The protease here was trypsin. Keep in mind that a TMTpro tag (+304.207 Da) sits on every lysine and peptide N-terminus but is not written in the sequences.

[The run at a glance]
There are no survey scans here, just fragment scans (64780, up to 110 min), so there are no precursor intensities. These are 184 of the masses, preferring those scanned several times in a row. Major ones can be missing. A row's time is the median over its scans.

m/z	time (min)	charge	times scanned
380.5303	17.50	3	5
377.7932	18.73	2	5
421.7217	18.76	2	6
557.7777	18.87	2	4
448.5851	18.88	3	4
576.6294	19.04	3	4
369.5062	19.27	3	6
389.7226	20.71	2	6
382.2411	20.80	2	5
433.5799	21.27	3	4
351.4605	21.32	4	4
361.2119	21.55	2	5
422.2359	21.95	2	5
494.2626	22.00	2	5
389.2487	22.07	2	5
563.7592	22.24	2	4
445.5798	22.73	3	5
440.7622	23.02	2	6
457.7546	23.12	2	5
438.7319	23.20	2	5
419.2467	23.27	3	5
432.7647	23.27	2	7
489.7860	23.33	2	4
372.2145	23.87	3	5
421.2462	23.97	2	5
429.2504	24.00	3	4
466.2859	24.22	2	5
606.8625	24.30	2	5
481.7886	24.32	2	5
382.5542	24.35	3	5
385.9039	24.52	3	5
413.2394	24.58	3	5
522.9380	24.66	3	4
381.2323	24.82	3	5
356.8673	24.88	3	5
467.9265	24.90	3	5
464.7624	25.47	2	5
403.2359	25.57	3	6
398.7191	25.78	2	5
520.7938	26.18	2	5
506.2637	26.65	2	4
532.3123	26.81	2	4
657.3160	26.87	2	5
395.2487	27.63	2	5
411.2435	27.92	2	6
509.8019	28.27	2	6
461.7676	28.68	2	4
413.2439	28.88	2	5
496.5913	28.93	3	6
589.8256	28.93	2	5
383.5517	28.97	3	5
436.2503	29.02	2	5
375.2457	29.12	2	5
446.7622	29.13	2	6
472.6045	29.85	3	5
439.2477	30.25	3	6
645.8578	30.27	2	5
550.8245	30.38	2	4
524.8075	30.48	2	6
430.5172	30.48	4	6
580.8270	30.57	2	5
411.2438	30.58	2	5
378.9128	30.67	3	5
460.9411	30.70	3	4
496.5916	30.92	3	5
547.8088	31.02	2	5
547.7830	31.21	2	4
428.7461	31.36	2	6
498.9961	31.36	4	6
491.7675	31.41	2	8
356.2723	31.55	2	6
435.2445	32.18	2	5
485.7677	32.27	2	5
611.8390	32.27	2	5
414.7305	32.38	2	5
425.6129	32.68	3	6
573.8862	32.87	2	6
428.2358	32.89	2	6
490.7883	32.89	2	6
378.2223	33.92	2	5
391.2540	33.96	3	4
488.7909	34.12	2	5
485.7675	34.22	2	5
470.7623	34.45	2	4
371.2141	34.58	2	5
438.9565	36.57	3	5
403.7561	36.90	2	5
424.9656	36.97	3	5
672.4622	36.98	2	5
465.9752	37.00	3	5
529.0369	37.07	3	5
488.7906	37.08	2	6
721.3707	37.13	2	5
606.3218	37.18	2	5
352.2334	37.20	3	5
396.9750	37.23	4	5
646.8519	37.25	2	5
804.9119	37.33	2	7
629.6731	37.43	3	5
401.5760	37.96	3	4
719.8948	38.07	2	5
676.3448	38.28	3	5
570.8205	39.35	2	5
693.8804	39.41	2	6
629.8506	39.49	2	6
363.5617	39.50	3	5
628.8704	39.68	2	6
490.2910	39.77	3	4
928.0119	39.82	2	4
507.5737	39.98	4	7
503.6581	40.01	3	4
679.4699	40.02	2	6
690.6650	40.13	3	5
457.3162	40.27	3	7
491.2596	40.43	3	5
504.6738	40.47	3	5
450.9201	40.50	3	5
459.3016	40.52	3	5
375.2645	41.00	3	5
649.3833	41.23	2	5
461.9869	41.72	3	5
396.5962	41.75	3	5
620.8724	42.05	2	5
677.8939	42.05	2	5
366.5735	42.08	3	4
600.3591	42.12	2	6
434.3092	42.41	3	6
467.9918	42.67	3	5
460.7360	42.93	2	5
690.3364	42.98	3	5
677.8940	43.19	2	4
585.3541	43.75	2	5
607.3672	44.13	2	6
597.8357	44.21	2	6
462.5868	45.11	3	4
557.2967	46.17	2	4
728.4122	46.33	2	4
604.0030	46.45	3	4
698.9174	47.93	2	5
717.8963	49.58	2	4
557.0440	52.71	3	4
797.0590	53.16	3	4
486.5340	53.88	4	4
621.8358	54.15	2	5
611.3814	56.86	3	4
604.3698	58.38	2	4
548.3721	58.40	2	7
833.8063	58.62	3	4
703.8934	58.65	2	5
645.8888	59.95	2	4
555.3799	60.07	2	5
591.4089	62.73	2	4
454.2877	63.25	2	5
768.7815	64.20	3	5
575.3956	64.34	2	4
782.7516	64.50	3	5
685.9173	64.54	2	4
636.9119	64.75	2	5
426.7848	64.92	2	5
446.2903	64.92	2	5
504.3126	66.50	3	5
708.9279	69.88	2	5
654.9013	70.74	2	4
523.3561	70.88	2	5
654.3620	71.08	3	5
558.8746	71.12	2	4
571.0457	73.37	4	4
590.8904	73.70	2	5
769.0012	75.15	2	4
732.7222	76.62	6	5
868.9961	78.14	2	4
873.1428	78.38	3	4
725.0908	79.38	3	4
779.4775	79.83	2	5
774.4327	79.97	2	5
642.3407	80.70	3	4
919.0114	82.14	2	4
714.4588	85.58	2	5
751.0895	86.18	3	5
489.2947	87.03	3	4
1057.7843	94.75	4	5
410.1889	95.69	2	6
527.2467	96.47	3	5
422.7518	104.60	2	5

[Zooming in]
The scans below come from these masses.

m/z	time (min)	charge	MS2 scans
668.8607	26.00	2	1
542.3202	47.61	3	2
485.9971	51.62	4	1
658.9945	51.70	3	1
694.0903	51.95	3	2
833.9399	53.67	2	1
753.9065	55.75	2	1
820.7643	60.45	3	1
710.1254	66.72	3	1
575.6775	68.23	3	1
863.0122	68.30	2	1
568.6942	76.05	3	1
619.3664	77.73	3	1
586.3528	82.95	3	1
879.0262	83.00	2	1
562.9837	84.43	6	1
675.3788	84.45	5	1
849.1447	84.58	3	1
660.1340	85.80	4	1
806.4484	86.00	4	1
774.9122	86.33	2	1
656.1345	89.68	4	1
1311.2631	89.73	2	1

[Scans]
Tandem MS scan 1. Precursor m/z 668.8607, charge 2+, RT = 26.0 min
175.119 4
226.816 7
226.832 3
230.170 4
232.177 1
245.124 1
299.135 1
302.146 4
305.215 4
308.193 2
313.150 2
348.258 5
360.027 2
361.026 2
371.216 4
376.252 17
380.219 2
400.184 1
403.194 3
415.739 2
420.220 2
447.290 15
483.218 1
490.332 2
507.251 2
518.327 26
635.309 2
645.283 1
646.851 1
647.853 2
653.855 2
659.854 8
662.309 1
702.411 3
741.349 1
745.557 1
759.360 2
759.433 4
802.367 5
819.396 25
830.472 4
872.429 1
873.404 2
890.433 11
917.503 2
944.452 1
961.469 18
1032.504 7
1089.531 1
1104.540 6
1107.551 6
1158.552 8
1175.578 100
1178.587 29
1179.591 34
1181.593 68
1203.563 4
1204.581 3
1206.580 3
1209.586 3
Peak labels: y1 +R = 175.119 | y4 +TGS = 420.220 | y5 +S = 507.251 | y7 +GA = 635.309 | y9 +PS = 819.396 | y10 +A = 890.433 | y11 +A = 961.469 | b1 +A = 376.252 | b2 +A = 447.290 | b3 +A = 518.327 | b5 +PS = 702.411 | b6 +G = 759.433 | b7 +A = 830.472 | b8 +S = 917.503 | y2-17 = 245.124 | y3-17 = 302.146 | y4-17 = 403.194 | y9-17 = 802.367 | y10-18 = 872.429 | y10-17 = 873.404 | y11-17 = 944.452 | a1 = 348.258 | a3 = 490.332 | precursor-18(2+) = 659.854 | internal-APSG = 313.150 | internal-PSGAS = 400.184 | intact tag = 305.215
Proposed sequence: AAAPSGASTGSR
Chance of being right: 99%

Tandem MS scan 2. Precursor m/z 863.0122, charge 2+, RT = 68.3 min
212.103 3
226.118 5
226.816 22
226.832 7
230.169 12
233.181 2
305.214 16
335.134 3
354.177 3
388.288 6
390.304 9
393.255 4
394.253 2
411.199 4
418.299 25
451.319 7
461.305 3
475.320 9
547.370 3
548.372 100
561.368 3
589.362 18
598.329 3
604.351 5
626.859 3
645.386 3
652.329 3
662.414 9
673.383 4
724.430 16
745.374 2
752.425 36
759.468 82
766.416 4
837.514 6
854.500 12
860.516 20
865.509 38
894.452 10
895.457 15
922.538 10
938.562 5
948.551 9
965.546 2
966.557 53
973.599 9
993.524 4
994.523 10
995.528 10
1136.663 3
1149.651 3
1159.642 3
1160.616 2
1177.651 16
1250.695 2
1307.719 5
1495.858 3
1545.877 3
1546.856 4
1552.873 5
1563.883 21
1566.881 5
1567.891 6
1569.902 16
Peak labels: y1 +K = 451.319 | y2 +P = 548.372 | y3 +N = 662.414 | y4 +P = 759.468 | y5 +T = 860.516 | y6 +L = 973.599 | y7 +Y = 1136.663 | y8 +N = 1250.695 | y9 +G = 1307.719 | b1 +L = 418.299 | b2 +G = 475.320 | b3 +N = 589.362 | b4 +Y = 752.425 | b5 +L = 865.509 | b6 +T = 966.557 | b8 +PN = 1177.651 | y3-17 = 645.386 | b6-18 = 948.551 | b8-18 = 1159.642 | b8-17 = 1160.616 | a1 = 390.304 | a3 = 561.368 | a4 = 724.430 | a5 = 837.514 | a6 = 938.562 | a8 = 1149.651 | precursor-17(2+) = 854.500 | internal-PN = 212.103 | internal-GNY = 335.134 | intact tag = 305.214
Proposed sequence: LGNYLTPNPK
Chance of being right: 99%

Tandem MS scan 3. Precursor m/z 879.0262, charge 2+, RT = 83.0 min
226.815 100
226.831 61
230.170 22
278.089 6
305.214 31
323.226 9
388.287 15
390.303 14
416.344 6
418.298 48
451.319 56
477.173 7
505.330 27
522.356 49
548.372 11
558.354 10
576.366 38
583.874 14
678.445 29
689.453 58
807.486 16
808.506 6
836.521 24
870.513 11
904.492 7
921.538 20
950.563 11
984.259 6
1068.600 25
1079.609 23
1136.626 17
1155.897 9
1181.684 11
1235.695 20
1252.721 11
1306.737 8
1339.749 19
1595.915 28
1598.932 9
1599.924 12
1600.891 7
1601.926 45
Peak labels: y1 +K = 451.319 | y2 +A = 522.356 | y4 +GV = 678.445 | y5 +E = 807.486 | y6 +N = 921.538 | y7 +F = 1068.600 | y8 +L = 1181.684 | y9 +A = 1252.721 | y10 +S = 1339.749 | b1 +L = 418.298 | b2 +S = 505.330 | b3 +A = 576.366 | b4 +L = 689.453 | b5 +F = 836.521 | b6 +N = 950.563 | b7 +E = 1079.609 | b8 +G = 1136.626 | b9 +V = 1235.695 | b10 +A = 1306.737 | b3-18 = 558.354 | a1 = 390.303 | a3 = 548.372 | precursor-17(2+) = 870.513 | intact tag = 305.214
Proposed sequence: LSALFNEGVAK
Chance of being right: 99%

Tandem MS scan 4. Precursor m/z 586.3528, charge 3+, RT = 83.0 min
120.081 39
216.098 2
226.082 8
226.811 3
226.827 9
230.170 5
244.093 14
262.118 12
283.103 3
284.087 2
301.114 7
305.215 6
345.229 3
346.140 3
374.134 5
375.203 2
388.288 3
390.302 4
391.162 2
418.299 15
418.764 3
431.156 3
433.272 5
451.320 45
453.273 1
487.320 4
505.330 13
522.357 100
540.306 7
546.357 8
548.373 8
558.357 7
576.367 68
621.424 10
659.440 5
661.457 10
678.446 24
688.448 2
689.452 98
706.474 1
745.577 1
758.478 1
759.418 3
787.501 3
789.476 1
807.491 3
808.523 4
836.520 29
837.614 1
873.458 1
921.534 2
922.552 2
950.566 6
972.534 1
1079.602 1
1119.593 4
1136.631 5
Same neutral mass as scan 3, in a different charge state and at about the same time. The peaks in common include that scan's b6, b7, b8, y1, y2, y4, y5 and y6.
Peak labels: y1 +K = 451.320 | y2 +A = 522.357 | y3 +V = 621.424 | y4 +G = 678.446 | y5 +E = 807.491 | y6 +N = 921.534 | b1 +L = 418.299 | b2 +S = 505.330 | b3 +A = 576.367 | b4 +L = 689.452 | b5 +F = 836.520 | b6 +N = 950.566 | b7 +E = 1079.602 | b8 +G = 1136.631 | y5-18 = 789.476 | b2-18 = 487.320 | b3-18 = 558.357 | b8-17 = 1119.593 | a1 = 390.302 | a3 = 548.373 | a4 = 661.457 | a5 = 808.523 | internal-NE-28 = 216.098 | internal-NE-18 = 226.082 | internal-NE = 244.093 | internal-FN = 262.118 | internal-NEG-18 = 283.103 | internal-NEG = 301.114 | internal-LFN = 375.203 | internal-FNE = 391.162 | imm(F) = 120.081 | intact tag = 305.215
Proposed sequence: LSALFNEGVAK
Chance of being right: 99%

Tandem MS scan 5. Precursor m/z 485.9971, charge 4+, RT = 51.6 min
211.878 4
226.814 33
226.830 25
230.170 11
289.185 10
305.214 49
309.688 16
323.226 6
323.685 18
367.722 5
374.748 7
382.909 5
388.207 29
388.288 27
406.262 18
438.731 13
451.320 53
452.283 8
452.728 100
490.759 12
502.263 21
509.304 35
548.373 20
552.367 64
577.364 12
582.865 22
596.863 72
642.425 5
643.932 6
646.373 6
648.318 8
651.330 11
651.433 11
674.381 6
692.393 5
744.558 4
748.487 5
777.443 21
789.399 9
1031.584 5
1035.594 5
Peak labels: y1 +K = 451.320 | y3 +GS[-18.0106] = 577.364 | y3(2+) = 289.185 | y4 +D = 692.393 | b1 +F = 452.283 | b2 +G = 509.304 | b3(2+) +H = 323.685 | b4(2+) +E = 388.207 | b5(2+) +E = 452.728 | b6(2+) +V = 502.263 | y4-18 = 674.381 | intact tag = 305.214
Proposed sequence: FGHEEVMDDGS[-18.0106]K
Chance of being right: 85%

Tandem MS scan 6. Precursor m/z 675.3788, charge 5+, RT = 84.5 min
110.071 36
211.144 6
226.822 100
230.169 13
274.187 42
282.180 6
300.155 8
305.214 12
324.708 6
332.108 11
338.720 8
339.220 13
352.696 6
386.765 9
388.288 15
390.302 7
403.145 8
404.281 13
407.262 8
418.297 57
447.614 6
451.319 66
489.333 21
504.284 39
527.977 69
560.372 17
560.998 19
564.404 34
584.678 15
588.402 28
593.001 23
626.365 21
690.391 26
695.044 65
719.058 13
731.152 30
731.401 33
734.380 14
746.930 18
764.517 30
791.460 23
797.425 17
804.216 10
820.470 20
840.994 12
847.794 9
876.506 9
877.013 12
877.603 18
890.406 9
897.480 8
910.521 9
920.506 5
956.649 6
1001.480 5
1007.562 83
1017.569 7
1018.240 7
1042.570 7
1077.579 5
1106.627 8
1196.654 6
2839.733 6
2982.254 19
Peak labels: y2 +VR = 274.187 | y7 = 797.425 | y9 +PL = 1007.562 | y9(2+) = 504.284 | y10 +V = 1106.627 | b1 +V = 404.281 | b3 +LA = 588.402 | b7 = 956.649 | b12(2+) = 791.460 | b12(3+) = 527.977 | b13(2+) +V = 840.994 | b13(3+) = 560.998 | b14(2+) +A = 876.506 | b14(3+) = 584.678 | b17(3+) +SED = 695.044 | b18(2+) +A = 1077.579 | internal-PLA = 282.180 | internal-DAL = 300.155 | internal-SED = 332.108 | internal-ASED = 403.145 | imm(H) = 110.071 | intact tag = 305.214 | b14(2+) isotope = 877.013
Proposed sequence: VLALAALHHHVDVASEDALVPLASHLDVR
Chance of being right: 90%

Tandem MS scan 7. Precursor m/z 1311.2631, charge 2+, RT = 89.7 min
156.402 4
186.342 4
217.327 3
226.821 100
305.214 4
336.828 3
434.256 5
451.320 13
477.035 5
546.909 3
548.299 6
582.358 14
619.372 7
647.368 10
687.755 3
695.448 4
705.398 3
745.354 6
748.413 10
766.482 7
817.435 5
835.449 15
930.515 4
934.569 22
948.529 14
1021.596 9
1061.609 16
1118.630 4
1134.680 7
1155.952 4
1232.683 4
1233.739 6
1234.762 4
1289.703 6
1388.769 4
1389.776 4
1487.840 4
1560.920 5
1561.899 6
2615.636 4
Peak labels: y1 +K = 451.320 | y2 +M = 582.358 | y3 +L = 695.448 | y4 +A = 766.482 | y6 +PA = 934.569 | y7 +S = 1021.596 | y8 +L = 1134.680 | y9 +V = 1233.739 | y13 = 1560.920 | b1 +E = 434.256 | b2 +N = 548.299 | b3 +V = 647.368 | b4 +T = 748.413 | b5 +S = 835.449 | b6 +I = 948.529 | b7 +I = 1061.609 | b8 +G = 1118.630 | b9 +N = 1232.683 | b10 +G = 1289.703 | b11 +V = 1388.769 | b12 +V = 1487.840 | b5-18 = 817.435 | b6-18 = 930.515 | a3 = 619.372 | intact tag = 305.214 | b11 isotope = 1389.776
Proposed sequence: ENVTSIIGNGVVLSPAALMK
Chance of being right: 99%

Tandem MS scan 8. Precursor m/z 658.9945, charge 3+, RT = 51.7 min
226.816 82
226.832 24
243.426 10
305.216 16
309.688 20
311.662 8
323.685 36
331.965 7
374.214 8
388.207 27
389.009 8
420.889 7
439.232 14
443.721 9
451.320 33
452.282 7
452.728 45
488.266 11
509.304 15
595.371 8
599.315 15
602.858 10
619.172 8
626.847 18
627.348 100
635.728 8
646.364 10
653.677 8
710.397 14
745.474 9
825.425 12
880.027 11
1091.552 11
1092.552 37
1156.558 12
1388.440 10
Against scan 5, the neutral mass is about 34.00 Da heavier. The peaks in common include that scan's b1, b2, b3(2+), b4(2+), b5(2+) and y1.
Peak labels: y1 +K = 451.320 | y3 +GS = 595.371 | y4 +D = 710.397 | y5 +D = 825.425 | b1 +F = 452.282 | b2 +G = 509.304 | b3 +H = 646.364 | b3(2+) = 323.685 | b4(2+) +E = 388.207 | b5(2+) +E = 452.728 | b5-18(2+) = 443.721 | intact tag = 305.216
Proposed sequence: FGHEEVM[+15.9949]DDGSK
Chance of being right: 99%

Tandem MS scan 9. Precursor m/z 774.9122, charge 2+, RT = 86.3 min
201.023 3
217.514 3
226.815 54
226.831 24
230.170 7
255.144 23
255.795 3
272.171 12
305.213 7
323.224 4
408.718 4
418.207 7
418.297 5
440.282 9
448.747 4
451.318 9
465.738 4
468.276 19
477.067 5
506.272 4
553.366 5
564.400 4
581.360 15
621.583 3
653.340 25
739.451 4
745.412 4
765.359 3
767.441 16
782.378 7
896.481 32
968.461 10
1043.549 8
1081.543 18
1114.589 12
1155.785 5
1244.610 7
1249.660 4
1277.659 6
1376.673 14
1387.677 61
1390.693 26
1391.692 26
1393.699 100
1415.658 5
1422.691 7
Peak labels: y2 +PR = 272.171 | y4 +AY = 506.272 | y5 +F = 653.340 | y6 +E = 782.378 | y7 +W = 968.461 | y8 +L = 1081.543 | b1 +Y = 468.276 | b2 +L = 581.360 | b3 +W = 767.441 | b4 +E = 896.481 | b5 +F = 1043.549 | b6 +A = 1114.589 | b7 +Y = 1277.659 | y2-17 = 255.144 | y3-17 = 418.207 | y6-17 = 765.359 | a1 = 440.282 | a2 = 553.366 | a3 = 739.451 | a7 = 1249.660 | intact tag = 305.213
Proposed sequence: YLWEFAYPR
Chance of being right: 99%

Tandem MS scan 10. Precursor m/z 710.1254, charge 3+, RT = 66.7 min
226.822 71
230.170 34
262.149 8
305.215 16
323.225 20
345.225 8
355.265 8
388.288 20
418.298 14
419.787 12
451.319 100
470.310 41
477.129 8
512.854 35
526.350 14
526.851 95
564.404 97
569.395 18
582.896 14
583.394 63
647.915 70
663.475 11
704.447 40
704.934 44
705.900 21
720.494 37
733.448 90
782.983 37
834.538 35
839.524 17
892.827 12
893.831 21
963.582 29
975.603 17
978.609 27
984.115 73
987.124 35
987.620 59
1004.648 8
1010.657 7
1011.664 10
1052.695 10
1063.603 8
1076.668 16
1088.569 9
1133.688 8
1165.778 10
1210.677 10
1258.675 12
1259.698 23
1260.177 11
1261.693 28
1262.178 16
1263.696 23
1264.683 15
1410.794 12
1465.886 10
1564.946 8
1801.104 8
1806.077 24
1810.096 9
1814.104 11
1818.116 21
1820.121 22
Peak labels: y1 +K = 451.319 | y2 +L = 564.404 | y3 +V = 663.475 | y4 +G = 720.494 | y5 +N = 834.538 | y6 +E = 963.582 | y7 +I = 1076.668 | b2(2+) +KT = 419.787 | b3(2+) +T = 470.310 | b4 +L = 1052.695 | b4(2+) = 526.851 | b5 +I = 1165.778 | b5(2+) = 583.394 | b6(2+) +E = 647.915 | b7(2+) +N = 704.934 | b8 +G = 1465.886 | b8(2+) = 733.448 | b9 +V = 1564.946 | b9(2+) = 782.983 | b10(2+) +L = 839.524 | precursor-17(3+) = 704.447 | intact tag = 305.215
Proposed sequence: KTTLIENGVLK
Chance of being right: 90%

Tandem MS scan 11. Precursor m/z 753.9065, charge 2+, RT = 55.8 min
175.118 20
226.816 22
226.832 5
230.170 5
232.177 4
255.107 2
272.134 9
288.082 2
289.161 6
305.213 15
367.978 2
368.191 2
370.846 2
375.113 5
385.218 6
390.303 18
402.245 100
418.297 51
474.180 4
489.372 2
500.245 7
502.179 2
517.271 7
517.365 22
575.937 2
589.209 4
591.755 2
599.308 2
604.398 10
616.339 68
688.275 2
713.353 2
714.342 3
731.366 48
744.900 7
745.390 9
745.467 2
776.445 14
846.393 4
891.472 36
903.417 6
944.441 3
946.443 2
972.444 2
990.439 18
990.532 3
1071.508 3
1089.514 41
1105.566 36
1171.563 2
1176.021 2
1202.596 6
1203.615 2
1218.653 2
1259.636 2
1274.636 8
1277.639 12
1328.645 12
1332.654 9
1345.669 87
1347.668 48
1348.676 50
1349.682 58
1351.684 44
Peak labels: y1 +R = 175.118 | y2 +N = 289.161 | y3 +L = 402.245 | y4 +D = 517.271 | y5 +V = 616.339 | y6 +D = 731.366 | y7 +D = 846.393 | y8 +G = 903.417 | y9 +S = 990.439 | y10 +V = 1089.514 | b1 +I = 418.297 | b2 +V = 517.365 | b3 +S = 604.398 | b5 +GD = 776.445 | b6 +D = 891.472 | b7 +V = 990.532 | b8 +D = 1105.566 | b9 +L = 1218.653 | y2-17 = 272.134 | y3-17 = 385.218 | y4-17 = 500.245 | y5-17 = 599.308 | y6-18 = 713.353 | y6-17 = 714.342 | y9-18 = 972.444 | y10-18 = 1071.508 | a1 = 390.303 | a2 = 489.372 | precursor-18(2+) = 744.900 | precursor-17(2+) = 745.390 | internal-GDD = 288.082 | internal-SGDD = 375.113 | intact tag = 305.213
Proposed sequence: IVSGDDVDLNR
Chance of being right: 99%

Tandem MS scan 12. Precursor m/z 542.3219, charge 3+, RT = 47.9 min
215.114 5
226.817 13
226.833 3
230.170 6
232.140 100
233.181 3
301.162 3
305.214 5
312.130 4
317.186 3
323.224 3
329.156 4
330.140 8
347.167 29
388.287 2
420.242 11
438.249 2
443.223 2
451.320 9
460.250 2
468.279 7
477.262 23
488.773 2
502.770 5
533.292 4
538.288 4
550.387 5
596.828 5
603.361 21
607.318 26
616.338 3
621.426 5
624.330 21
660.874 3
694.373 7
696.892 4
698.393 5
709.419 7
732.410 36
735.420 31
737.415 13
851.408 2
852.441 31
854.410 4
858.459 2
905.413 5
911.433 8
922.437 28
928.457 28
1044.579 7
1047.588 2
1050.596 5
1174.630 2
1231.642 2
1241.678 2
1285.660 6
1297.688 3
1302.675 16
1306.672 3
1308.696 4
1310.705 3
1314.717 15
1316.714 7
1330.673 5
Peak labels: y1 +K = 451.320 | y2 +V = 550.387 | y3 +A = 621.426 | y8(2+) = 603.361 | b1 +N[+0.9840] = 420.242 | b2 +G = 477.262 | b3(2+) +R = 317.186 | b5(2+) +IE = 438.249 | b6(2+) +E = 502.770 | b7(2+) +A = 538.288 | b8 +V = 1174.630 | b3-17 = 616.338 | b5-17 = 858.459 | intact tag = 305.214
Proposed sequence: N[+0.9840]GRIEEAVK
Chance of being right: 90%

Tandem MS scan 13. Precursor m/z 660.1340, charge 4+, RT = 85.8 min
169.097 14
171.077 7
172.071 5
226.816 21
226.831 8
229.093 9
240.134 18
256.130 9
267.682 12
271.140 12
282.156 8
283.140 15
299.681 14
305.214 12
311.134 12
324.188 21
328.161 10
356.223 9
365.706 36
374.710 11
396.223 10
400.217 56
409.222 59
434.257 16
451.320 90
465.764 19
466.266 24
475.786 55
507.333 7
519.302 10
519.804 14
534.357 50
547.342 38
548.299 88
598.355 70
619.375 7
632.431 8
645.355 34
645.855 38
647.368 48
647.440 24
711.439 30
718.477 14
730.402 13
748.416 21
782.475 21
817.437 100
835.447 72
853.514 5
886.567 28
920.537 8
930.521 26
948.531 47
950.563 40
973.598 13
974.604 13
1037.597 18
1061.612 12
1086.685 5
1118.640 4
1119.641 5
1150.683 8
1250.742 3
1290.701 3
Relative to scan 7, this peptide measures about 16.00 Da heavier. Recurring here: that scan's b2, b3, b4, b5, b6, b7, b8 and y1. Moved by the same mass: that scan's y2 to 598.355, y3 to 711.439, y4 to 782.475, y6 to 950.563, y7 to 1037.597.
Peak labels: y1 +K = 451.320 | y2 +M[+15.9949] = 598.355 | y2(2+) = 299.681 | y3 +L = 711.439 | y3(2+) = 356.223 | y4 +A = 782.475 | y5 +A = 853.514 | y6 +P = 950.563 | y6(2+) = 475.786 | y7 +S = 1037.597 | y7(2+) = 519.302 | y8 +L = 1150.683 | b1 +E = 434.257 | b2 +N = 548.299 | b3 +V = 647.368 | b4 +T = 748.416 | b5 +S = 835.447 | b6 +I = 948.531 | b7 +I = 1061.612 | b8 +G = 1118.640 | y2-64 = 534.357 | y2-64(2+) = 267.682 | y3-64 = 647.440 | y4-64 = 718.477 | y6-64 = 886.567 | y7-64 = 973.598 | y8-64 = 1086.685 | b4-18 = 730.402 | b5-18 = 817.437 | b6-18 = 930.521 | a3 = 619.375 | a6 = 920.537 | internal-PA = 169.097 | internal-GN = 172.071 | internal-GNG = 229.093 | internal-PAA = 240.134 | internal-SPA = 256.130 | internal-NGV = 271.140 | internal-GNGV = 328.161 | intact tag = 305.214 | y7-64 isotope = 974.604 | b8 isotope = 1119.641
Proposed sequence: ENVTSIIGNGVVLSPAALM[+15.9949]K
Chance of being right: 99%

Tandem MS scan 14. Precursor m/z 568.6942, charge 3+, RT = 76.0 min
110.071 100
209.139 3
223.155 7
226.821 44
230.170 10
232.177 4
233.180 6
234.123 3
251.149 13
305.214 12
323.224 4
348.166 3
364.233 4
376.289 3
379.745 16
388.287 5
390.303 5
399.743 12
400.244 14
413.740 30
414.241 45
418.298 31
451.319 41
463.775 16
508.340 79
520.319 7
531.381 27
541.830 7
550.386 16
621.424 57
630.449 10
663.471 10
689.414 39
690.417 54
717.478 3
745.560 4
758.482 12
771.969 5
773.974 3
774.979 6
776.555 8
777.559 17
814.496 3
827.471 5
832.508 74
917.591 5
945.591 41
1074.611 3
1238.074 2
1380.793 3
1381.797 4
Peak labels: y1 +K = 451.319 | y2 +G = 508.340 | y3 +L = 621.424 | y4 +H = 758.482 | y4(2+) = 379.745 | b1 +I = 418.298 | b2 +I = 531.381 | b3 +V = 630.449 | b4 +S = 717.478 | b5 +D = 832.508 | b6 +L = 945.591 | b7(2+) +H = 541.830 | b5-18 = 814.496 | a1 = 390.303 | a6 = 917.591 | internal-LH-28 = 223.155 | internal-LH = 251.149 | internal-LHL = 364.233 | imm(H) = 110.071 | intact tag = 305.214
Proposed sequence: IIVSDLHLGK via the M+1 peak
Chance of being right: 99%

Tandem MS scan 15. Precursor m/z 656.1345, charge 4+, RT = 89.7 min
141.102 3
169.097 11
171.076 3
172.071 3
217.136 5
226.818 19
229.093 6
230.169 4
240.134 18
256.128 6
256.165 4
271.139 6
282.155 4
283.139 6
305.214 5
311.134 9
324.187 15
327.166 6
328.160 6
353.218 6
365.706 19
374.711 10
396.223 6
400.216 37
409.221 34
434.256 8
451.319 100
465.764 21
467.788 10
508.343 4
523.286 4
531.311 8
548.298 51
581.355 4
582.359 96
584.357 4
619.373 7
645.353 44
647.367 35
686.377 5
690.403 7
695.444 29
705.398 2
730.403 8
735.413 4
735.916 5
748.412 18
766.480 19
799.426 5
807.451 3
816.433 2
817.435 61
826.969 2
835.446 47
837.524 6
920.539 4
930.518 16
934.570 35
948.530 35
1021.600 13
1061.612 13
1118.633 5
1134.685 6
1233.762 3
The same neutral mass as scan 7, at another charge and at about the same time. Recurring here: scan 7's y1, y2, y3, y4, y6, y7, y8 and y9.
Peak labels: y1 +K = 451.319 | y2 +M = 582.359 | y3 +L = 695.444 | y4 +A = 766.480 | y5 +A = 837.524 | y6 +P = 934.570 | y6(2+) = 467.788 | y7 +S = 1021.600 | y8 +L = 1134.685 | y9 +V = 1233.762 | b1 +E = 434.256 | b2 +N = 548.298 | b3 +V = 647.367 | b4 +T = 748.412 | b5 +S = 835.446 | b6 +I = 948.530 | b7 +I = 1061.612 | b8 +G = 1118.633 | b4-18 = 730.403 | b5-18 = 817.435 | b6-18 = 930.518 | a3 = 619.373 | a5 = 807.451 | a6 = 920.539 | internal-PA-28 = 141.102 | internal-PA = 169.097 | internal-GN = 172.071 | internal-GNG = 229.093 | internal-PAA = 240.134 | internal-SPA = 256.128 | internal-GVV = 256.165 | internal-NGV = 271.139 | internal-SPAA = 327.166 | internal-GNGV = 328.160 | internal-PAAL = 353.218 | intact tag = 305.214
Proposed sequence: ENVTSIIGNGVVLSPAALMK
Chance of being right: 99%

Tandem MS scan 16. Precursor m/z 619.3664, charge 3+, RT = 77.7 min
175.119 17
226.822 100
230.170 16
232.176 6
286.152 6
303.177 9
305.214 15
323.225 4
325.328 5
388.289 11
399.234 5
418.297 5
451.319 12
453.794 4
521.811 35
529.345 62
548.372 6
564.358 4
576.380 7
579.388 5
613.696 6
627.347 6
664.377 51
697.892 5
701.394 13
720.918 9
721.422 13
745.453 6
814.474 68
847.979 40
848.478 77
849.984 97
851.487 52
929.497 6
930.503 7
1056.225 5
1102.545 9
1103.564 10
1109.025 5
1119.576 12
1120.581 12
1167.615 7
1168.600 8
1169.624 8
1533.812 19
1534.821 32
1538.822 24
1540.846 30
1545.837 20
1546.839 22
Peak labels: y1 +R = 175.119 | y3 +GA = 303.177 | y5 +II = 529.345 | y7 +GD = 701.394 | y8 +L = 814.474 | y9 +D = 929.497 | y10 +W[+3.9949] = 1119.576 | b3(2+) +KW[+3.9949]D = 521.811 | b6(2+) +LGD = 664.377 | b7(2+) +I = 720.918 | y3-17 = 286.152 | y4-17 = 399.234 | y6-17 = 627.347 | y10-17 = 1102.545 | precursor-17(3+) = 613.696 | intact tag = 305.214 | b7(2+) isotope = 721.422 | y9 isotope = 930.503 | y10 isotope = 1120.581
Proposed sequence: KW[+3.9949]DLGDIIGAR
Chance of being right: 90%

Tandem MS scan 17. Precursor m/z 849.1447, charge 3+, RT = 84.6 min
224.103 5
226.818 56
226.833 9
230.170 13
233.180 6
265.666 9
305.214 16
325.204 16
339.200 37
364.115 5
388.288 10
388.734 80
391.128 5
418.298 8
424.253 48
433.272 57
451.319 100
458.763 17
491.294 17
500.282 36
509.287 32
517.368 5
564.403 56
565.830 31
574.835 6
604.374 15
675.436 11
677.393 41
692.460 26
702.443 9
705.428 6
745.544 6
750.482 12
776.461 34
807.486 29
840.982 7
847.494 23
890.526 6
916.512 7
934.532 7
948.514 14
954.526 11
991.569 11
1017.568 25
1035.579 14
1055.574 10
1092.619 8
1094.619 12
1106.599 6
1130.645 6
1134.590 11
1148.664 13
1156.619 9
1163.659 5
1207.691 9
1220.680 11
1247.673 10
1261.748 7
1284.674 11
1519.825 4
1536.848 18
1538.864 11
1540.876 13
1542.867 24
Peak labels: y1 +K = 451.319 | y2 +L = 564.403 | y3 +Q = 692.460 | y4 +D = 807.486 | y5 +M[+15.9949] = 954.526 | y6 +T = 1055.574 | y7 +T = 1156.619 | y9 +GA = 1284.674 | b1 +Q = 433.272 | b3 +PF = 677.393 | b4 +V = 776.461 | b5 +A = 847.494 | b6 +S = 934.532 | b7 +T = 1035.579 | b8 +L = 1148.664 | b9 +L = 1261.748 | y3-17 = 675.436 | y5-64 = 890.526 | y6-64 = 991.569 | y7-64 = 1092.619 | y8-64 = 1163.659 | y9-64 = 1220.680 | b6-18 = 916.512 | b7-18 = 1017.568 | b8-18 = 1130.645 | internal-TM[+15.9949]D = 364.115 | internal-M[+15.9949]DQ = 391.128 | intact tag = 305.214
Proposed sequence: QPFVASTLLGATTM[+15.9949]DQLK
Chance of being right: 99%

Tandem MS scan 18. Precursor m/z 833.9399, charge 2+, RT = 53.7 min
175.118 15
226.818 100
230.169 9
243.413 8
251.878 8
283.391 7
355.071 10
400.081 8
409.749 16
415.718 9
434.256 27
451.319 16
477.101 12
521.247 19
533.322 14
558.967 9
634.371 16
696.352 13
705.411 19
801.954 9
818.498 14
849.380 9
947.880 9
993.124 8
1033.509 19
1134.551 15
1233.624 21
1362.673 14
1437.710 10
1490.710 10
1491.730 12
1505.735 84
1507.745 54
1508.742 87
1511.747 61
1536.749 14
Peak labels: y1 +R = 175.118 | y4 +NMT = 521.247 | y7 +QAE = 849.380 | y9 +AI = 1033.509 | y10 +T = 1134.551 | y11 +V = 1233.624 | b1 +E = 434.256 | b2 +V = 533.322 | b3 +T = 634.371 | b4 +A = 705.411 | b5 +I = 818.498
Proposed sequence: EVTAIQAENMTR
Chance of being right: 99%

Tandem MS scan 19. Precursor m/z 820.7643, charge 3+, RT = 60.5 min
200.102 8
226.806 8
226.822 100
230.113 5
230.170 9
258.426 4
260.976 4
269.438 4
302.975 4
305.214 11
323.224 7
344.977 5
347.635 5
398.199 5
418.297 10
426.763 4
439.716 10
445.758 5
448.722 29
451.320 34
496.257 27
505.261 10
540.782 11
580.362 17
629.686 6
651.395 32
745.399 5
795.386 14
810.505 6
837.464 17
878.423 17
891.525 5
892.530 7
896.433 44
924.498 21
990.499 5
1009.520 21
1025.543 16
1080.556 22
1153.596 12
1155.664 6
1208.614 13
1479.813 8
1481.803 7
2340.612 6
Peak labels: y1 +K = 451.320 | y2 +E = 580.362 | y3 +A = 651.395 | y5 +GE = 837.464 | y6 +S = 924.498 | y7 +T = 1025.543 | y8 +Q = 1153.596 | b1 +L = 418.297 | b4 +M[+15.9949]DD = 795.386 | b5 +T = 896.433 | b6 +I = 1009.520 | b7 +A = 1080.556 | b8 +Q = 1208.614 | b5-18 = 878.423 | internal-AQ = 200.102 | internal-QT = 230.113 | intact tag = 305.214
Proposed sequence: LM[+15.9949]DDTIAQVQTSGEAEK
Chance of being right: 99%

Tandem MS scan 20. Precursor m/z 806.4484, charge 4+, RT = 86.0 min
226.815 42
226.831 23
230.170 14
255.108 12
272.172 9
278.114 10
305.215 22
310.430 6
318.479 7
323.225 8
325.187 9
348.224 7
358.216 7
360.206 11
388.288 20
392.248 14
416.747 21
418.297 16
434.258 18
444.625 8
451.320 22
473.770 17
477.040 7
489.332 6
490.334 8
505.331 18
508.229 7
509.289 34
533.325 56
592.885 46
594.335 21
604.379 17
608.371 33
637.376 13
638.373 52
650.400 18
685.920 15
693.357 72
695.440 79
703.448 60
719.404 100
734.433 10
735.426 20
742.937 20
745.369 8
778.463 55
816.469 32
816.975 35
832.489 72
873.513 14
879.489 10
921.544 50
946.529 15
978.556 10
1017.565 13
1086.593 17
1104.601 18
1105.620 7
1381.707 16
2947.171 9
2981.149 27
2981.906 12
Peak labels: y1 +K = 451.320 | y3 +PF = 695.440 | y3(2+) = 348.224 | y5(2+) +GK = 592.885 | y6(2+) +D = 650.400 | y7(2+) +A = 685.920 | y8(2+) +N = 742.937 | y9(2+) +F = 816.469 | y11(2+) +PI = 921.544 | y12(2+) +N = 978.556 | b1 +E = 434.258 | b2 +V = 533.325 | b3 +W = 719.404 | b4 +I = 832.489 | b5 +N = 946.529 | b6 +A = 1017.565 | b7 +S = 1104.601 | b9 +YN = 1381.707 | b7-18 = 1086.593 | a2 = 505.331 | internal-YN = 278.114 | internal-NPI = 325.187 | internal-GK = 490.334 | intact tag = 305.215 | y9(2+) isotope = 816.975
Proposed sequence: EVWINASYNPIFNADGKPFK
Chance of being right: 99%

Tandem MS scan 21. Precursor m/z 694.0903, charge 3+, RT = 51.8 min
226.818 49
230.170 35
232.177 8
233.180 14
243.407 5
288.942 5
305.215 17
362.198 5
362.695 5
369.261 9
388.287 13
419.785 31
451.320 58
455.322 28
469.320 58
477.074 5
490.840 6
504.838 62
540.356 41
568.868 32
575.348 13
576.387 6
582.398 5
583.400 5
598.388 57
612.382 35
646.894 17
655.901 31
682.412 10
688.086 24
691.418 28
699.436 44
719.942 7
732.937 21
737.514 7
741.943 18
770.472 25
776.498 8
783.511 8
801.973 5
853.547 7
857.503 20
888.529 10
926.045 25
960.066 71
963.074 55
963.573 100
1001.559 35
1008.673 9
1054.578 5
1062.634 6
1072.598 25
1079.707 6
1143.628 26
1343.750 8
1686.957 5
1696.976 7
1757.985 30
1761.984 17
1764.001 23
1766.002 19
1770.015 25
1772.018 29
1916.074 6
Peak labels: y1 +K = 451.320 | y2 +F = 598.388 | y3 +T = 699.436 | y4 +A = 770.472 | y5 +S = 857.503 | y7 +GS = 1001.559 | y8 +A = 1072.598 | y9 +A = 1143.628 | y11 +TV = 1343.750 | b1 +K = 737.514 | b1(2+) = 369.261 | b2(2+) +T = 419.785 | b3(2+) +V = 469.320 | b4 +A = 1008.673 | b4(2+) = 504.838 | b5 +A = 1079.707 | b5(2+) = 540.356 | b6(2+) +G = 568.868 | b7(2+) +S = 612.382 | b8(2+) +S = 655.901 | b9(2+) +A = 691.418 | b10(2+) +T = 741.943 | y3-17 = 682.412 | y8-18 = 1054.578 | b8-18(2+) = 646.894 | b10-18(2+) = 732.937 | precursor-18(3+) = 688.086 | intact tag = 305.215
Proposed sequence: KTVAAGSSATFK
Chance of being right: 99%

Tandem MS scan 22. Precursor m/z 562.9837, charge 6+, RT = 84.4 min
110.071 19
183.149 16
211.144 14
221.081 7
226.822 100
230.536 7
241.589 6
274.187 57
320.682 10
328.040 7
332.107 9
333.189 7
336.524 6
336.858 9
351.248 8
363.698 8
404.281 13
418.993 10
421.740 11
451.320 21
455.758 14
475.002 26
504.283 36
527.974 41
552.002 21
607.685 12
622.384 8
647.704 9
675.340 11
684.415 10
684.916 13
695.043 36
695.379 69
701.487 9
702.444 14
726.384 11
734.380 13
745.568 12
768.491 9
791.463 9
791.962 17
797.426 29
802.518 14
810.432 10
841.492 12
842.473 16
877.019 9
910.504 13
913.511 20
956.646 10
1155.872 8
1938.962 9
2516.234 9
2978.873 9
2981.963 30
The same neutral mass as scan 6, in a different charge state and at about the same time. Recurring here: scan 6's b1, b7, b12(2+), b12(3+), b17(3+), y2, y7 and y9(2+).
Peak labels: y2 +VR = 274.187 | y6 = 726.384 | y6(2+) = 363.698 | y7 +A = 797.426 | y8 +L = 910.504 | y8(2+) = 455.758 | y9(2+) +P = 504.283 | y9(3+) = 336.524 | b1 +V = 404.281 | b4 +LAL = 701.487 | b7 +AAL = 956.646 | b10(2+) +HHH = 684.415 | b12(2+) +VD = 791.463 | b12(3+) = 527.974 | b17(3+) = 695.043 | internal-SED = 332.107 | imm(H) = 110.071 | b10(2+) isotope = 684.916 | b17(3+) isotope = 695.379 | b12(2+) isotope = 791.962
Proposed sequence: VLALAALHHHVDVASEDALVPLASHLDVR
Chance of being right: 90%

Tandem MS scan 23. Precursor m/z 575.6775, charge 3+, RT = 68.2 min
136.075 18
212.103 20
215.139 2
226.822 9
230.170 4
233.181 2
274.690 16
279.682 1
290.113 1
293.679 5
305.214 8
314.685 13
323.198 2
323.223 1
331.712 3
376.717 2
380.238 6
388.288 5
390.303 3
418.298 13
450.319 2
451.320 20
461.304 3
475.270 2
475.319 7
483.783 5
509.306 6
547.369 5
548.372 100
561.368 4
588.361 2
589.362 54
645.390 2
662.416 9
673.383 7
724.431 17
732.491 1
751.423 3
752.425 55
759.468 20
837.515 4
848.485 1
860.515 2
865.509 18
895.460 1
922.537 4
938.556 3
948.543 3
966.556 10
The same neutral mass as scan 2, in a different charge state and at about the same time. Shared peaks include that scan's b4, b5, b6, y1, y2, y3, y4 and y5.
Peak labels: y1 +K = 451.320 | y2 +P = 548.372 | y2(2+) = 274.690 | y3 +N = 662.416 | y3(2+) = 331.712 | y4 +P = 759.468 | y4(2+) = 380.238 | y5 +T = 860.515 | b1 +L = 418.298 | b2 +G = 475.319 | b3 +N = 589.362 | b4 +Y = 752.425 | b5 +L = 865.509 | b6 +T = 966.556 | y3-17 = 645.390 | y3-17(2+) = 323.198 | b5-17 = 848.485 | b6-18 = 948.543 | a1 = 390.303 | a3 = 561.368 | a4 = 724.431 | a5 = 837.515 | a6 = 938.556 | internal-PN = 212.103 | internal-LT = 215.139 | imm(Y) = 136.075 | intact tag = 305.214
Proposed sequence: LGNYLTPNPK
Chance of being right: 99%

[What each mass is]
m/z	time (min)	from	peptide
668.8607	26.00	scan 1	AAAPSGASTGSR
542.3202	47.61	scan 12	N[+0.9840]GRIEEAVK
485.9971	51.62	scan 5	FGHEEVMDDGS[-18.0106]K
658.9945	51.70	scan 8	FGHEEVM[+15.9949]DDGSK
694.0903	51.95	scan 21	KTVAAGSSATFK
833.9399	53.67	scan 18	EVTAIQAENMTR
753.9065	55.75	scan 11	IVSGDDVDLNR
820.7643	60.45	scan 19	LM[+15.9949]DDTIAQVQTSGEAEK
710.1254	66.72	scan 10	KTTLIENGVLK
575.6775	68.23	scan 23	LGNYLTPNPK
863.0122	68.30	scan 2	LGNYLTPNPK
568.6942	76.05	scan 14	IIVSDLHLGK via the M+1 peak
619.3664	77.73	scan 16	KW[+3.9949]DLGDIIGAR
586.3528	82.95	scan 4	LSALFNEGVAK
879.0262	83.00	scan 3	LSALFNEGVAK
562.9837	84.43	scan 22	VLALAALHHHVDVASEDALVPLASHLDVR
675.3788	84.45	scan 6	VLALAALHHHVDVASEDALVPLASHLDVR
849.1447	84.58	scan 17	QPFVASTLLGATTM[+15.9949]DQLK
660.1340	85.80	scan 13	ENVTSIIGNGVVLSPAALM[+15.9949]K
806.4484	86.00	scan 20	EVWINASYNPIFNADGKPFK
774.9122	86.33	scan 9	YLWEFAYPR
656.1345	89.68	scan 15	ENVTSIIGNGVVLSPAALMK
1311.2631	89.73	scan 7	ENVTSIIGNGVVLSPAALMK